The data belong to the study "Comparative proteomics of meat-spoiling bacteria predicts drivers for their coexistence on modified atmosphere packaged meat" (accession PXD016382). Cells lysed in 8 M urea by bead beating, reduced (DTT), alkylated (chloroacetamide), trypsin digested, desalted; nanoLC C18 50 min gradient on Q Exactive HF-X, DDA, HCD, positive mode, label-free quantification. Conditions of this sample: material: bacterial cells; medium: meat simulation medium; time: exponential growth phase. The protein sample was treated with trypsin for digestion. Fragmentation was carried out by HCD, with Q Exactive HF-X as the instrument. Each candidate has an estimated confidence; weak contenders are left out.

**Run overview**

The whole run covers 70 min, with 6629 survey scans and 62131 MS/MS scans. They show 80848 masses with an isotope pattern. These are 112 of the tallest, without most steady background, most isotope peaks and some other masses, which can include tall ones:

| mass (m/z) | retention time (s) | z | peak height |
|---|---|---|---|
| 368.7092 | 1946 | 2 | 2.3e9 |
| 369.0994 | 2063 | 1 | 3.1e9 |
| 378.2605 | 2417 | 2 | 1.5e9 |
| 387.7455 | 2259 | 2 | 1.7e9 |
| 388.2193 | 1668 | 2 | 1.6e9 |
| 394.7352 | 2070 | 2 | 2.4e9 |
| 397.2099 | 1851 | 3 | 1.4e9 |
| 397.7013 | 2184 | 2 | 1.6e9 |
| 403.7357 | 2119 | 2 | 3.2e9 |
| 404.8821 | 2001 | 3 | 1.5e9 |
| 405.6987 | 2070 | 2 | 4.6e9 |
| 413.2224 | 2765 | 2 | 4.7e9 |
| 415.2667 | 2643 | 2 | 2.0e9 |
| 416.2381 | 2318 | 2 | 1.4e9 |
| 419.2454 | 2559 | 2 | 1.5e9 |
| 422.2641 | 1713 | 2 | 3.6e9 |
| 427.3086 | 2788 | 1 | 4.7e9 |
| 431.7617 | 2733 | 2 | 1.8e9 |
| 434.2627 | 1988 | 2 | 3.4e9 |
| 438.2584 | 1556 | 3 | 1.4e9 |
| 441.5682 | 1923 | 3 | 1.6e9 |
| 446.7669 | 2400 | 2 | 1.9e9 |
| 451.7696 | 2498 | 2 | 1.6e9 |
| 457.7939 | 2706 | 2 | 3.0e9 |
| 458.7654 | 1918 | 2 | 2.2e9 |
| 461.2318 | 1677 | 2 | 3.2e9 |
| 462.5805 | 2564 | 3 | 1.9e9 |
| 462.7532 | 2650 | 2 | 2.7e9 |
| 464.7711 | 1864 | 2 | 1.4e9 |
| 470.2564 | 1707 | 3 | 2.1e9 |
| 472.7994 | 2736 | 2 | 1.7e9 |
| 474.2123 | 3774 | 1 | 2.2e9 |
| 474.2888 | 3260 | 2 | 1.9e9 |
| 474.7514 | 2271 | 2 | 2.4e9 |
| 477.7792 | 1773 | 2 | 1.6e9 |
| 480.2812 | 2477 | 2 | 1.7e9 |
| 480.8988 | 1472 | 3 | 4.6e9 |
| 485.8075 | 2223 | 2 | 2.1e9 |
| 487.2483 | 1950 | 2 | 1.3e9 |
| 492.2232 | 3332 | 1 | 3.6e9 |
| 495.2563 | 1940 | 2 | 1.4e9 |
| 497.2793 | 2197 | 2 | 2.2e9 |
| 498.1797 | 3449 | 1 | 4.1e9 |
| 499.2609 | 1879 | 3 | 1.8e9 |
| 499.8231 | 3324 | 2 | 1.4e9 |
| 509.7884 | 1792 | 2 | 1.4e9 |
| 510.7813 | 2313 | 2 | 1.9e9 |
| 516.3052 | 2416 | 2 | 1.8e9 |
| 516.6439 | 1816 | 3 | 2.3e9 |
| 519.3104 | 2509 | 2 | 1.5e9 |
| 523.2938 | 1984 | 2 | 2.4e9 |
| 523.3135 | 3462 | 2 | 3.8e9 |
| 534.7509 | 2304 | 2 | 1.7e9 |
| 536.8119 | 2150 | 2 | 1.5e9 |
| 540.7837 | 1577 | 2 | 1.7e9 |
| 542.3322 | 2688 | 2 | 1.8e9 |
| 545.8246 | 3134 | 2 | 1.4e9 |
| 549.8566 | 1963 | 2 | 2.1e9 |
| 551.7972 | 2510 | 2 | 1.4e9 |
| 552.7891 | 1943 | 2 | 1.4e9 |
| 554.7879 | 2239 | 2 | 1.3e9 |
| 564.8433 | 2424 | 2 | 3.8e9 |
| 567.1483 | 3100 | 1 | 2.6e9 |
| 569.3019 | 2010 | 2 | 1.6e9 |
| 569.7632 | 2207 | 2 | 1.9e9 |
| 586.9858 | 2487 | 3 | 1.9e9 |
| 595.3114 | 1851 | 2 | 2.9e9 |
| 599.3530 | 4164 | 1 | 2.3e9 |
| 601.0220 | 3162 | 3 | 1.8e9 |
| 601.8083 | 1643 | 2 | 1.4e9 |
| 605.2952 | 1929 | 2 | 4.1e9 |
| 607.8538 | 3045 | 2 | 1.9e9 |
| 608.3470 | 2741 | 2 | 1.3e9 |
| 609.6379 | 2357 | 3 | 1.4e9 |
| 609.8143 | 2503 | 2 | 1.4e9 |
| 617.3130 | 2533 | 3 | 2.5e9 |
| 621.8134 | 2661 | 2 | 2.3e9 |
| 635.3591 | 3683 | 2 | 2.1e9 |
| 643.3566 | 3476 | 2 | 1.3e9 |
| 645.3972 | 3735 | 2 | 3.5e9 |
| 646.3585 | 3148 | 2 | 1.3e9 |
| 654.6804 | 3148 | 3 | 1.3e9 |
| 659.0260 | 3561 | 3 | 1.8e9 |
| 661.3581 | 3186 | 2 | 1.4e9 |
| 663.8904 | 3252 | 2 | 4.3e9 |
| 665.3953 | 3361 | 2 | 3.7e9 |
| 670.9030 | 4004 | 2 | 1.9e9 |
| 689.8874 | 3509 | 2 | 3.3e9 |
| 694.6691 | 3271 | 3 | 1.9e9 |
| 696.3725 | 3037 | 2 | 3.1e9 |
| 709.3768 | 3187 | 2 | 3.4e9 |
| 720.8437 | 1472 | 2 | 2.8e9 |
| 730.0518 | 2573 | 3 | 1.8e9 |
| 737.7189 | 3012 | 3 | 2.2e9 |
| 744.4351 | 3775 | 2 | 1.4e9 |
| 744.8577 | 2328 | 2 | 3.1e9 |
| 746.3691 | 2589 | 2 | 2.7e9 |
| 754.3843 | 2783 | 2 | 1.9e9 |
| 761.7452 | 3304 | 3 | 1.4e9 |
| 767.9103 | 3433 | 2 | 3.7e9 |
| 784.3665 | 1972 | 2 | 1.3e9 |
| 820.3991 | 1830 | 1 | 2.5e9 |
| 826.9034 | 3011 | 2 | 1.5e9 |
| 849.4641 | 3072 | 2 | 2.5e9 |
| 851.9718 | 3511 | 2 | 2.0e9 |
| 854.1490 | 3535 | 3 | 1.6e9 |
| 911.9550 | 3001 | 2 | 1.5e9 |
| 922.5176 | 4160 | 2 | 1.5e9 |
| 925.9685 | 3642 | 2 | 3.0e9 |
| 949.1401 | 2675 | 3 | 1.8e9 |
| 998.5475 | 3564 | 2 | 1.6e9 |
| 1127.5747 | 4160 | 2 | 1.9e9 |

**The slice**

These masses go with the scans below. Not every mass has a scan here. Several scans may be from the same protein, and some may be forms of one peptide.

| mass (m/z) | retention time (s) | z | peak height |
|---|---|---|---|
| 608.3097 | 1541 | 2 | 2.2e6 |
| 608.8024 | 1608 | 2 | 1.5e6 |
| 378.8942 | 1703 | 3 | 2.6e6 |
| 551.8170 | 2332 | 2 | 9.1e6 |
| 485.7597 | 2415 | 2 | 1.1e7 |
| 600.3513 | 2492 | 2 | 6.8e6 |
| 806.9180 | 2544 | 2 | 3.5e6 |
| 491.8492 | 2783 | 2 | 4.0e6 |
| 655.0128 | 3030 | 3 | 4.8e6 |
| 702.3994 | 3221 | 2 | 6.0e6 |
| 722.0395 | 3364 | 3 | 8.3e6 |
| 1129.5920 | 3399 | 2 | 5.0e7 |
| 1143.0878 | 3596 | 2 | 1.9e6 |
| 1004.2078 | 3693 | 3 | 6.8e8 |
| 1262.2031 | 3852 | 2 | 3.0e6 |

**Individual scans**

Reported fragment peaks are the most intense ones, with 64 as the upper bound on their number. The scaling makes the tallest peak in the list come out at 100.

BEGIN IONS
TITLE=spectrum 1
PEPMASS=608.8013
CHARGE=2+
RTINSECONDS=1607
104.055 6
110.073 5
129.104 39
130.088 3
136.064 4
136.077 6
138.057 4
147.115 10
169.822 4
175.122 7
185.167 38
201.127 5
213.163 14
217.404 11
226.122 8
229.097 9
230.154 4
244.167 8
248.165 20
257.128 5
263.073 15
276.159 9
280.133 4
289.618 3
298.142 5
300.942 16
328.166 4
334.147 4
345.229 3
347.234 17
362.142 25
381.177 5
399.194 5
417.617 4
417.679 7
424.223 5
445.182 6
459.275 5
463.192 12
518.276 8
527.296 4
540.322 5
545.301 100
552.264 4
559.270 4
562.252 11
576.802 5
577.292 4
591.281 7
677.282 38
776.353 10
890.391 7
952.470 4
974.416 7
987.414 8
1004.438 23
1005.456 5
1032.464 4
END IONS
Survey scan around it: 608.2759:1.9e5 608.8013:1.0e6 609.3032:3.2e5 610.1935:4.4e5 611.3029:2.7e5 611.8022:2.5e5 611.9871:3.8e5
Candidates, best first:
#1 VLNNVN(deam)GNDEK - 98%
Protein: Rrf2 family transcriptional regulator (RAK27_01970, A0AAW9K538)
Ions assigned: 147.115 (y1), 276.159 (y2), 562.252 (y5), 677.282 (y6), 776.353 (y7), 890.391 (y8), 1004.438 (y9), 559.270 (y10²⁺), 213.163 (b2), 540.322 (b5), 129.104 (y1-H2O), 130.088 (y1-NH3), 987.414 (y9-NH3), 424.223 (b4-NH3), 185.167 (a2), 328.166 (internal NNV)

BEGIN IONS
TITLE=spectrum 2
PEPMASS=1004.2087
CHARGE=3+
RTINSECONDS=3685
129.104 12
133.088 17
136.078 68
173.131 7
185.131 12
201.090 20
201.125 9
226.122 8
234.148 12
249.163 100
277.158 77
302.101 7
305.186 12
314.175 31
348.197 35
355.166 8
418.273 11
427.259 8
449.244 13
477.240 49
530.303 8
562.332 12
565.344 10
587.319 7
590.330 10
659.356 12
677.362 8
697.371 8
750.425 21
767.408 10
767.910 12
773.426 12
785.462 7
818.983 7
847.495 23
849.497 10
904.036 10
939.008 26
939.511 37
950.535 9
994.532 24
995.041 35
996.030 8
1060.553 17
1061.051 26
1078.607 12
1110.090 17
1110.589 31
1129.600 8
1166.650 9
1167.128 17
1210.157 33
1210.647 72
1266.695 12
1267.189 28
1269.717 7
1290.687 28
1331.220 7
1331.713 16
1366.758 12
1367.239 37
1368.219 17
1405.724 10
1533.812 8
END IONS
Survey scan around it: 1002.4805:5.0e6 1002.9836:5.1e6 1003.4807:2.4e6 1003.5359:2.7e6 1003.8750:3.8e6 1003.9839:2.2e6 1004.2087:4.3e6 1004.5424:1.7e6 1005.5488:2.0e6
Candidates, best first: unassigned

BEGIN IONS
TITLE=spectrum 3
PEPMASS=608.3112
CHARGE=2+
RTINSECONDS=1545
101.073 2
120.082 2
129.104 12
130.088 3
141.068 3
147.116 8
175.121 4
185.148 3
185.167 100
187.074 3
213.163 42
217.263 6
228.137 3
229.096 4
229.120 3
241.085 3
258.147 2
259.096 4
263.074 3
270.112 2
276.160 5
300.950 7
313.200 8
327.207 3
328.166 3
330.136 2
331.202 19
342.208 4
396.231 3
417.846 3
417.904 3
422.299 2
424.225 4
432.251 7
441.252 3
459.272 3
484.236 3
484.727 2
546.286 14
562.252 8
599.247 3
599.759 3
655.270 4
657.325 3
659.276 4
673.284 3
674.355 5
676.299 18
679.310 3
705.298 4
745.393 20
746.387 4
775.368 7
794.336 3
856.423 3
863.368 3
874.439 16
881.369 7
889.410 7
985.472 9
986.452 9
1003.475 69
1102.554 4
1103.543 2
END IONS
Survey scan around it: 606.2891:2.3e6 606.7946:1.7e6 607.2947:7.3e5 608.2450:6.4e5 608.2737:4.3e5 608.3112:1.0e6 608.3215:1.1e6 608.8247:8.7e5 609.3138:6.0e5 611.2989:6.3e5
Compared with scan 1, the neutral mass is about 0.98 Da lighter. The peaks in common include scan 1's b2, y1, y2 and y5. Moved by the same mass: that scan's y6 to 676.299, y7 to 775.368, y8 to 889.410.
Candidates, best first:
#1 VLNNVNGNDEK - 99%
Protein: Rrf2 family transcriptional regulator (RAK27_01970, A0AAW9K538)
Ions assigned: 147.116 (y1), 276.160 (y2), 562.252 (y5), 676.299 (y6), 775.368 (y7), 889.410 (y8), 213.163 (b2), 327.207 (b3), 441.252 (b4), 129.104 (y1-H2O), 130.088 (y1-NH3), 258.147 (y2-H2O), 659.276 (y6-NH3), 424.225 (b4-NH3), 185.167 (a2), 228.137 (internal LN), 229.096 (internal NN), 328.166 (internal NNV)
Further peaks fit a co-eluting peptide: LVEEAQNTPSK, 2+, precursor 608.32. Ions: 331.202 (y3), 342.208 (b3), 432.251 (y4), 674.355 (y6), 745.393 (y7), 874.439 (y8), 1102.554 (y10)

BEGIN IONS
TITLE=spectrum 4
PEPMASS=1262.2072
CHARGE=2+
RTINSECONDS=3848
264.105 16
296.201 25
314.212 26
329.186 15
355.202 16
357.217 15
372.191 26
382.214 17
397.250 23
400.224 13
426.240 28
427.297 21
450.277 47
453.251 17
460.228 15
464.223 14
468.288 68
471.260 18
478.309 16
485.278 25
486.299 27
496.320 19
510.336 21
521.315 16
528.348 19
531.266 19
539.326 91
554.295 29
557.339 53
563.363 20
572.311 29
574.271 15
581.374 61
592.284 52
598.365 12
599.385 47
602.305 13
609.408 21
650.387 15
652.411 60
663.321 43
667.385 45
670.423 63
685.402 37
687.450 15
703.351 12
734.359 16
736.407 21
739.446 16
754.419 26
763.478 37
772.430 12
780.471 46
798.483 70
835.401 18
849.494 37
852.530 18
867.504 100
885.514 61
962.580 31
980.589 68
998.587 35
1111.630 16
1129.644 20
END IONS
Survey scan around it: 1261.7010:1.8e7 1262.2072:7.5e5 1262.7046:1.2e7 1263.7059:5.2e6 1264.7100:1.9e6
Candidates, best first: none found

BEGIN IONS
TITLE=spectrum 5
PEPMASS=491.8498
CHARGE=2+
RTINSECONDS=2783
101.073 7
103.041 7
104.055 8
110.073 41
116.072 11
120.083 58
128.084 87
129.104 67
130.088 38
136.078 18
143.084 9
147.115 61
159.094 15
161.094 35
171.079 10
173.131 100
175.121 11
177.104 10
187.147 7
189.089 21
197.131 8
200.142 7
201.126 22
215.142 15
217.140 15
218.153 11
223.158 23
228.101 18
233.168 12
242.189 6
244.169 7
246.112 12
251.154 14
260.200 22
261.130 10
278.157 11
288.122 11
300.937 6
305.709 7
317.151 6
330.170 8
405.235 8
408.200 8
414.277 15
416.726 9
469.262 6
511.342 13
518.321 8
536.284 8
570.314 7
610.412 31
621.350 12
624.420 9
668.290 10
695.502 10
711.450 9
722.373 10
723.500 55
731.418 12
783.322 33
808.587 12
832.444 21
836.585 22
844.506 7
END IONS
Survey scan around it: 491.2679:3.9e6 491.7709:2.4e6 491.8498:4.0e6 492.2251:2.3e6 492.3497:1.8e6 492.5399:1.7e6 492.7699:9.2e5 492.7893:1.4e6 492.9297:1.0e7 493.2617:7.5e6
Candidates, best first:
#1 RIQLVLIK - 95%
Protein: SRPBCC domain-containing protein (RAK27_02930, A0AAW9JZM3)
Ions assigned: 147.115 (y1), 260.200 (y2), 511.342 (b4), 610.412 (b5), 305.709 (b5²⁺), 723.500 (b6), 836.585 (b7), 129.104 (y1-H2O), 130.088 (y1-NH3), 242.189 (y2-H2O), 695.502 (a6), 808.587 (a7), 101.073 (imm. Q)

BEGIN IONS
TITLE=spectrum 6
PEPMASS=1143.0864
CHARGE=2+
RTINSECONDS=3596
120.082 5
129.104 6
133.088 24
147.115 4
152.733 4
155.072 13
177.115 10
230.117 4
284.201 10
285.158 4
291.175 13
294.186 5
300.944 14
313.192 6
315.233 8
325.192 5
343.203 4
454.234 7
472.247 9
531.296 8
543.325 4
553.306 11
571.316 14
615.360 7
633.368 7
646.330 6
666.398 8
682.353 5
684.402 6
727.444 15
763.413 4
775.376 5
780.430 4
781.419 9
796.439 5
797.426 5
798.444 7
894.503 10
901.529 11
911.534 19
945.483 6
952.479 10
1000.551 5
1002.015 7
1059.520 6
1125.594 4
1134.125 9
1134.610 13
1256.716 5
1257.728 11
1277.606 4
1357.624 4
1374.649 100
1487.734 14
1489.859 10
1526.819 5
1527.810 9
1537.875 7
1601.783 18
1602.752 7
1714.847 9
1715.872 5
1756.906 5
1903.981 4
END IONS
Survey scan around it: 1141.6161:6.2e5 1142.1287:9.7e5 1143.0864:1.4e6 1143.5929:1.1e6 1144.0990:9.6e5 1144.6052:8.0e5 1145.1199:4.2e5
Candidates, best first:
#1 GATLEVLNLPSMNGIEDENLR - 90%
Protein: Resolvase/invertase-type recombinase catalytic domain-containing protein (BN424_pb0006, A0A1Z5AYZ9)
Ions assigned: 531.296 (y4), 646.330 (y5), 775.376 (y6), 945.483 (y8), 1059.520 (y9), 1277.606 (y11), 1374.649 (y12), 1487.734 (y13), 1601.783 (y14), 230.117 (b3), 343.203 (b4), 472.247 (b5), 571.316 (b6), 684.402 (b7), 798.444 (b8), 911.534 (b9), 1357.624 (y12-NH3), 325.192 (b4-H2O), 454.234 (b5-H2O), 553.306 (b6-H2O), 666.398 (b7-H2O), 780.430 (b8-H2O), 781.419 (b8-NH3), 894.503 (b9-NH3), 543.325 (a6), 285.158 (internal NGI)

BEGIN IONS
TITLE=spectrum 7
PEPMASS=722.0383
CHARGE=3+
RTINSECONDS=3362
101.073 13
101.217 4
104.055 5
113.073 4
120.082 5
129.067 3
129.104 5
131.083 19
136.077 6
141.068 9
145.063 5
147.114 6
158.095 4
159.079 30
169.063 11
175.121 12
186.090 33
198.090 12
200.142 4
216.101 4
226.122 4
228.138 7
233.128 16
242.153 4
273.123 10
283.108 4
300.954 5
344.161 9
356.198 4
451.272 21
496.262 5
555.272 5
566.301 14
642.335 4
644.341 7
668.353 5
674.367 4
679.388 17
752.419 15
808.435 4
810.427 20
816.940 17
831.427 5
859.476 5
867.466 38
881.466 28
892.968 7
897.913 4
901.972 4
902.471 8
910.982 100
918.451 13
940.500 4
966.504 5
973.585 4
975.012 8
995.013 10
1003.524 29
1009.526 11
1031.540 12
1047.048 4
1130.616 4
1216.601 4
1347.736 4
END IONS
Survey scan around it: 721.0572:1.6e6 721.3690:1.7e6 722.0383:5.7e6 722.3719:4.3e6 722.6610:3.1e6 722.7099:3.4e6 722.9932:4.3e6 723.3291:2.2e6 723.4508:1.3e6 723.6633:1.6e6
Candidates, best first:
#1 ASGQSTERPQLQAMLDYLR - 90%
Protein: Resolvase/invertase-type recombinase catalytic domain-containing protein (BN424_pb0006, A0A1Z5AYZ9)
Ions assigned: 175.121 (y1), 451.272 (y3), 566.301 (y4), 679.388 (y5), 810.427 (y6), 881.466 (y7), 1009.526 (y8), 1347.736 (y11), 674.367 (y11²⁺), 752.419 (y12²⁺), 816.940 (y13²⁺), 867.466 (y14²⁺), 910.982 (y15²⁺), 975.012 (y16²⁺), 1003.524 (y17²⁺), 1047.048 (y18²⁺), 159.079 (b2), 216.101 (b3), 344.161 (b4), 642.335 (b12²⁺), 158.095 (y1-NH3), 496.262 (y8-H2O²⁺), 808.435 (y13-NH3²⁺), 901.972 (y15-H2O²⁺), 902.471 (y15-NH3²⁺), 966.504 (y16-NH3²⁺), 995.013 (y17-NH3²⁺), 141.068 (b2-H2O), 198.090 (b3-H2O), 131.083 (a2), 145.063 (internal SG), 226.122 (internal PQ), 242.153 (internal QL), 273.123 (internal SGQ), 101.073 (imm. Q), 104.055 (imm. M), 136.077 (imm. Y)
Further peaks fit a co-eluting peptide: ANADSSDMDEVISYLNEHR, 3+, precursor 722.66. Ions: 186.090 (b2), 555.272 (y4), 668.353 (y5), 831.427 (y6), 918.451 (y7), 1031.540 (y8), 1130.616 (y9)

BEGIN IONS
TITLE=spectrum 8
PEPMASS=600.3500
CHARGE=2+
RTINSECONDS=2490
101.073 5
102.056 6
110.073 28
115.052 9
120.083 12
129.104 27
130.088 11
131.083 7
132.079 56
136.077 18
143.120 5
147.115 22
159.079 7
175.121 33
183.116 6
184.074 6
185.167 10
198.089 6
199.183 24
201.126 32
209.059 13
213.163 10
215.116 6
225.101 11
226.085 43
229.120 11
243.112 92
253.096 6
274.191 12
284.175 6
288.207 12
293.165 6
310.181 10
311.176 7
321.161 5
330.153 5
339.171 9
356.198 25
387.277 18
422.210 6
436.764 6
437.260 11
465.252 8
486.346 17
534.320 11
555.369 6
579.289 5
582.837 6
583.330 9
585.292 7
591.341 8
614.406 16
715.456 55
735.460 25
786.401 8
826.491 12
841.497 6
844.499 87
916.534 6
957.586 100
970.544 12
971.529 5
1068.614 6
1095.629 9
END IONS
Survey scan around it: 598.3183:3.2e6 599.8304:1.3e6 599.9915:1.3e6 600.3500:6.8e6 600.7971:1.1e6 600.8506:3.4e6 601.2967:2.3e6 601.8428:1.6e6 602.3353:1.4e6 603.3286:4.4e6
Candidates, best first:
#1 NQLQ(deam)TQVVIR - 99%
Protein: Lipoprotein (RAK27_13680, A0AAW9JVV0)
Ions assigned: 175.121 (y1), 288.207 (y2), 387.277 (y3), 486.346 (y4), 614.406 (y5), 715.456 (y6), 844.499 (y7), 957.586 (y8), 243.112 (b2), 356.198 (b3), 826.491 (y7-H2O), 1068.614 (y9-NH3), 534.320 (y9-H2O²⁺), 225.101 (b2-H2O), 226.085 (b2-NH3), 339.171 (b3-NH3), 215.116 (a2), 591.341 (precursor-H2O²⁺), 185.167 (internal VI-CO), 213.163 (internal VI), 101.073 (imm. Q)

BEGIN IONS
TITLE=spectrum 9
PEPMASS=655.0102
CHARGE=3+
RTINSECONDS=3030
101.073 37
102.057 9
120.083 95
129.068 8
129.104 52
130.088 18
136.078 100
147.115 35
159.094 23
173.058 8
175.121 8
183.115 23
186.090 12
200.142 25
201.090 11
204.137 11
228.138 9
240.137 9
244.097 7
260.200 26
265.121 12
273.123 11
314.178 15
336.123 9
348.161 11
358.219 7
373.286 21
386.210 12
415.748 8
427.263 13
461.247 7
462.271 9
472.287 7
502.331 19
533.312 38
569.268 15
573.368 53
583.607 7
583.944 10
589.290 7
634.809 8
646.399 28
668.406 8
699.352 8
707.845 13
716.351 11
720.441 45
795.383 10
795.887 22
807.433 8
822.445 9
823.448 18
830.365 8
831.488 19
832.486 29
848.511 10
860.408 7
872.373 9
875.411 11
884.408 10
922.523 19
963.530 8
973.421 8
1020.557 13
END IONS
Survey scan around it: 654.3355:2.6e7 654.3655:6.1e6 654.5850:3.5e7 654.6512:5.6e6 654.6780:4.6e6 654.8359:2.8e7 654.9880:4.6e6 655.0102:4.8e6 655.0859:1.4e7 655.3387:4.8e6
Candidates, best first:
#1 KIETPVNQDEFDELVGK picked at isotope +2 - 65%
Protein: SRPBCC domain-containing protein (RAK27_02930, A0AAW9JZM3), if the peptide is right
Ions assigned: 147.115 (y1), 204.137 (y2), 807.433 (y7), 795.887 (y14²⁺), 860.408 (y15²⁺), 472.287 (b4), 668.406 (b6), 129.104 (y1-H2O), 130.088 (y1-NH3), 101.073 (imm. Q), 102.057 (imm. E), 120.083 (imm. F)

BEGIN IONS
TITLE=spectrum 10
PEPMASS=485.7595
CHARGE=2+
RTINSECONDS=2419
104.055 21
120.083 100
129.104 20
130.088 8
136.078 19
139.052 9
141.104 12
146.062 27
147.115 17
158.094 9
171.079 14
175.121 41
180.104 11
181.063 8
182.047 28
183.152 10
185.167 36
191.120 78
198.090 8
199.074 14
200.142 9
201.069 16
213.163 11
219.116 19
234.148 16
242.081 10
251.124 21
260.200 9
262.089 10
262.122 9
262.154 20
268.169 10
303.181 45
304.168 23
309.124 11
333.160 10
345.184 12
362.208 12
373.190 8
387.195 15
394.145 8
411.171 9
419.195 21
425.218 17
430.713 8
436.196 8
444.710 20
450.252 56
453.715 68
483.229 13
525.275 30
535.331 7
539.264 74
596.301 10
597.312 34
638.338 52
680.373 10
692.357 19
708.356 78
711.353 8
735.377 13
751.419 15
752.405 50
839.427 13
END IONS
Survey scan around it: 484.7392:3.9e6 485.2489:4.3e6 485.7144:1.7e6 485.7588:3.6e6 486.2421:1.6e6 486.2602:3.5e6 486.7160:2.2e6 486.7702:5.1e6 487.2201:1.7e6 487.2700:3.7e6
Candidates, best first:
#1 AFNLYQSK - 99%
Protein: Resolvase/invertase-type recombinase catalytic domain-containing protein (BN424_pb0006, A0A1Z5AYZ9)
Ions assigned: 147.115 (y1), 234.148 (y2), 362.208 (y3), 525.275 (y4), 752.405 (y6), 219.116 (b2), 333.160 (b3), 129.104 (y1-H2O), 130.088 (y1-NH3), 345.184 (y3-NH3), 735.377 (y6-NH3), 191.120 (a2), 120.083 (imm. F), 136.078 (imm. Y)

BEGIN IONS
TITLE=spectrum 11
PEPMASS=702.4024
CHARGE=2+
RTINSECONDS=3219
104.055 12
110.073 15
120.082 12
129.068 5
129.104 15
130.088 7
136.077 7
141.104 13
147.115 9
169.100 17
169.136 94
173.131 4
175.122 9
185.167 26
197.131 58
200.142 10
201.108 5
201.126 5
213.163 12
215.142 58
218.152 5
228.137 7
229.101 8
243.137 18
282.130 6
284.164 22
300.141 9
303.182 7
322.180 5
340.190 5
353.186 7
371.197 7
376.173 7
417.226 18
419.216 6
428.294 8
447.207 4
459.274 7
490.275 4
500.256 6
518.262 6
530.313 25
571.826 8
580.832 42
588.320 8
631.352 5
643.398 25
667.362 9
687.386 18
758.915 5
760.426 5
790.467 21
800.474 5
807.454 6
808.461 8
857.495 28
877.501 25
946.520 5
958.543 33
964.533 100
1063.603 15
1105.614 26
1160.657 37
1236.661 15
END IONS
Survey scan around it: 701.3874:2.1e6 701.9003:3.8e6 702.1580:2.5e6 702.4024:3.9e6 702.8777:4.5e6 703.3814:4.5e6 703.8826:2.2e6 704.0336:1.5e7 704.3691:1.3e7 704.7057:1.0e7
Candidates, best first:
#1 EIPVSSFIINQR picked at isotope +1 - 99%
Protein: Rrf2 family transcriptional regulator (RAK27_01970, A0AAW9K538)
Ions assigned: 175.122 (y1), 303.182 (y2), 417.226 (y3), 530.313 (y4), 643.398 (y5), 790.467 (y6), 877.501 (y7), 964.533 (y8), 1063.603 (y9), 1160.657 (y10), 580.832 (y10²⁺), 243.137 (b2), 340.190 (b3), 946.520 (y8-H2O), 571.826 (y10-H2O²⁺), 322.180 (b3-H2O), 215.142 (a2), 169.136 (internal PV-CO), 197.131 (internal PV), 200.142 (internal IN-CO), 228.137 (internal IN), 284.164 (internal PVS), 371.197 (internal PVSS), 631.352 (internal PVSSFI), 120.082 (imm. F)

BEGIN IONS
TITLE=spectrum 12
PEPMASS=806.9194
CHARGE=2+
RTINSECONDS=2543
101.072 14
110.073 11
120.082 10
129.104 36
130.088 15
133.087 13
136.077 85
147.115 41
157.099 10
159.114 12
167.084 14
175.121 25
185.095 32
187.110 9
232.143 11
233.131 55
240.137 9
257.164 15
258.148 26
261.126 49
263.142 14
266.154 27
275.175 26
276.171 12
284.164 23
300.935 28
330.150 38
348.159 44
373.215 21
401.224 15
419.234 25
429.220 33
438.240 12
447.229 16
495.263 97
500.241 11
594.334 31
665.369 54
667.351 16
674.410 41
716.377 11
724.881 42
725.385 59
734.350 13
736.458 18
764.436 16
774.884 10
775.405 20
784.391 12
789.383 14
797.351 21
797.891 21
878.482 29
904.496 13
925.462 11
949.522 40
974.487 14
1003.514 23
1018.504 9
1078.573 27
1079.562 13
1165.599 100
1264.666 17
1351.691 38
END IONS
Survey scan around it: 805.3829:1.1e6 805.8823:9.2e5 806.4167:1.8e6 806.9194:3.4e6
Candidates, best first:
#1 YPSVSEANVAVGYQK picked at isotope +1 - 99%
Protein: Lipoprotein (RAK27_13680, A0AAW9JVV0)
Ions assigned: 147.115 (y1), 275.175 (y2), 438.240 (y3), 495.263 (y4), 594.334 (y5), 665.369 (y6), 764.436 (y7), 878.482 (y8), 949.522 (y9), 1078.573 (y10), 1165.599 (y11), 1264.666 (y12), 1351.691 (y13), 724.881 (y14²⁺), 261.126 (b2), 348.159 (b3), 447.229 (b4), 734.350 (b7), 1018.504 (b10), 129.104 (y1-H2O), 130.088 (y1-NH3), 257.164 (y2-H2O), 258.148 (y2-NH3), 667.351 (y13-H2O²⁺), 330.150 (b3-H2O), 429.220 (b4-H2O), 233.131 (a2), 419.234 (a4), 797.891 (precursor-NH3²⁺), 157.099 (internal VG), 159.114 (internal SV-CO), 167.084 (internal PS-H2O), 185.095 (internal PS), 187.110 (internal SV), 266.154 (internal PSV-H2O), 284.164 (internal PSV), 500.241 (internal PSVSE), 101.072 (imm. Q), 136.077 (imm. Y), 725.385 (y14²⁺ M+1)

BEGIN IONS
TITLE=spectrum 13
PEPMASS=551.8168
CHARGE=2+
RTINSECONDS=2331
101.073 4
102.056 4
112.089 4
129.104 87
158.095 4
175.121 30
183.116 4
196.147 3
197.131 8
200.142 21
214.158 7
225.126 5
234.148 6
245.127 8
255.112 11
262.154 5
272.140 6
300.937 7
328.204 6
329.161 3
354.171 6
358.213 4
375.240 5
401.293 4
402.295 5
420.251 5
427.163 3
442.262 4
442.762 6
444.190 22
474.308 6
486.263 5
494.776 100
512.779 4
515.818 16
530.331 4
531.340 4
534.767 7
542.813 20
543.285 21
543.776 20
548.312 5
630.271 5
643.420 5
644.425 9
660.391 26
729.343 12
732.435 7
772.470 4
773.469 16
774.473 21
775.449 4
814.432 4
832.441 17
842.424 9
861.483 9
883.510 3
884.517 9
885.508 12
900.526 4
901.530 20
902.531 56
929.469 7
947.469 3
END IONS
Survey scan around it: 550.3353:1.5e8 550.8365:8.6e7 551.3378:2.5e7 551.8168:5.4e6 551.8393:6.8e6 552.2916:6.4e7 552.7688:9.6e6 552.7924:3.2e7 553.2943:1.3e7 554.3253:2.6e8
Candidates, best first:
#1 QLEALQSVSK - 90%
Protein: Resolvase/invertase-type recombinase catalytic domain-containing protein (BN424_pb0006, A0A1Z5AYZ9)
Ions assigned: 234.148 (y2), 420.251 (y4), 548.312 (y5), 732.435 (y7), 861.483 (y8), 129.104 (y1-H2O), 225.126 (b2-NH3), 354.171 (b3-NH3), 101.073 (a1), 214.158 (a2), 542.813 (precursor-H2O²⁺), 102.056 (imm. E)
Further peaks fit a co-eluting peptide: DRGDWVISR, 2+, precursor 552.29. Ions: 175.121 (y1), 262.154 (y2), 272.140 (b2), 329.161 (b3), 375.240 (y3), 444.190 (b4), 474.308 (y4), 630.271 (b5), 660.391 (y5), 729.343 (b6), 832.441 (y7), 842.424 (b7)

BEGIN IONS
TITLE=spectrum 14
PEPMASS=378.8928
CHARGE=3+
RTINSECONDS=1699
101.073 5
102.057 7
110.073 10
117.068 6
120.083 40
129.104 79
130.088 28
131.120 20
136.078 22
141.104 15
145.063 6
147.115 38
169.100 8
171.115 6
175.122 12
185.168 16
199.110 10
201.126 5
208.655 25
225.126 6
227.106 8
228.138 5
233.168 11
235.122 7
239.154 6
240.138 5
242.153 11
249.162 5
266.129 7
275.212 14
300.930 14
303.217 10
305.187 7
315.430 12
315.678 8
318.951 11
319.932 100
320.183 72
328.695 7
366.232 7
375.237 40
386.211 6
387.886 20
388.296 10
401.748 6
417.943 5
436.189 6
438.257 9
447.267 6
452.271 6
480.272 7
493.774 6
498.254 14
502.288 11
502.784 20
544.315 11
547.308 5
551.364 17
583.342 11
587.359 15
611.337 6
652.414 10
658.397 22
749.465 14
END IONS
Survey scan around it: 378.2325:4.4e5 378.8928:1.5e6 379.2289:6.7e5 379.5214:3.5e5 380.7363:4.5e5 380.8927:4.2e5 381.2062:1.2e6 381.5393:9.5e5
Candidates, best first:
#1 LQGSPTYIKK - 75%
#2 LQGSPTYLKK - 20%
Protein: Rrf2 family transcriptional regulator (RAK27_01970, A0AAW9K538)
Ions assigned, taking the likeliest candidate: 147.115 (y1), 275.212 (y2), 388.296 (y3), 551.364 (y4), 652.414 (y5), 749.465 (y6), 375.237 (y6²⁺), 447.267 (y8²⁺), 242.153 (b2), 386.211 (b4), 129.104 (y1-H2O), 130.088 (y1-NH3), 366.232 (y6-H2O²⁺), 438.257 (y8-H2O²⁺), 502.288 (y9-H2O²⁺), 502.784 (y9-NH3²⁺), 225.126 (b2-NH3), 101.073 (imm. Q), 136.078 (imm. Y)

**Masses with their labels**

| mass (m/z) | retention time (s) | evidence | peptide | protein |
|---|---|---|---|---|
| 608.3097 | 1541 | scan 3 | VLNNVNGNDEK | Rrf2 family transcriptional regulator (A0AAW9K538) |
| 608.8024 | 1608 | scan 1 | VLNNVN(deam)GNDEK | Rrf2 family transcriptional regulator (A0AAW9K538) |
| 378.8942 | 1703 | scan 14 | LQGSPTYIKK (I or L uncertain) | Rrf2 family transcriptional regulator (A0AAW9K538) |
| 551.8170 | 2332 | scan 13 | QLEALQSVSK | Resolvase/invertase-type recombinase catalytic domain-containing protein (A0A1Z5AYZ9) |
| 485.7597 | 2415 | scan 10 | AFNLYQSK | Resolvase/invertase-type recombinase catalytic domain-containing protein (A0A1Z5AYZ9) |
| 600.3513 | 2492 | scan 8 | NQLQ(deam)TQVVIR | Lipoprotein (A0AAW9JVV0) |
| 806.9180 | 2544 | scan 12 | YPSVSEANVAVGYQK picked at isotope +1 | Lipoprotein (A0AAW9JVV0) |
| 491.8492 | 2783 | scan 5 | RIQLVLIK | SRPBCC domain-containing protein (A0AAW9JZM3) |
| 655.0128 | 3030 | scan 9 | KIETPVNQDEFDELVGK picked at isotope +2 (uncertain) | SRPBCC domain-containing protein (A0AAW9JZM3), if the peptide is right |
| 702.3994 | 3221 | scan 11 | EIPVSSFIINQR picked at isotope +1 | Rrf2 family transcriptional regulator (A0AAW9K538) |
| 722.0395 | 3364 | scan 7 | ASGQSTERPQLQAMLDYLR | Resolvase/invertase-type recombinase catalytic domain-containing protein (A0A1Z5AYZ9) |
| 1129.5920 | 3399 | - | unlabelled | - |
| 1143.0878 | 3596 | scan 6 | GATLEVLNLPSMNGIEDENLR | Resolvase/invertase-type recombinase catalytic domain-containing protein (A0A1Z5AYZ9) |
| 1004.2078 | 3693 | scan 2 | unlabelled | - |
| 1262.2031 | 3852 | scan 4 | unlabelled | - |

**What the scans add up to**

- Scans 1, 3, 11 and 14: 3 peptides of Rrf2 family transcriptional regulator (RAK27_01970, A0AAW9K538). These scans cover residues 23-44 and 165-175 of its 175 residues.
- Scans 6, 7, 10 and 13: 4 peptides of Resolvase/invertase-type recombinase catalytic domain-containing protein (BN424_pb0006, A0A1Z5AYZ9). These scans cover residues 19-28, 34-52, 83-103 and 159-166 of its 196 residues.
- Scans 8 and 12: 2 peptides of Lipoprotein (RAK27_13680, A0AAW9JVV0). These scans cover residues 79-88 and 148-162 of its 287 residues.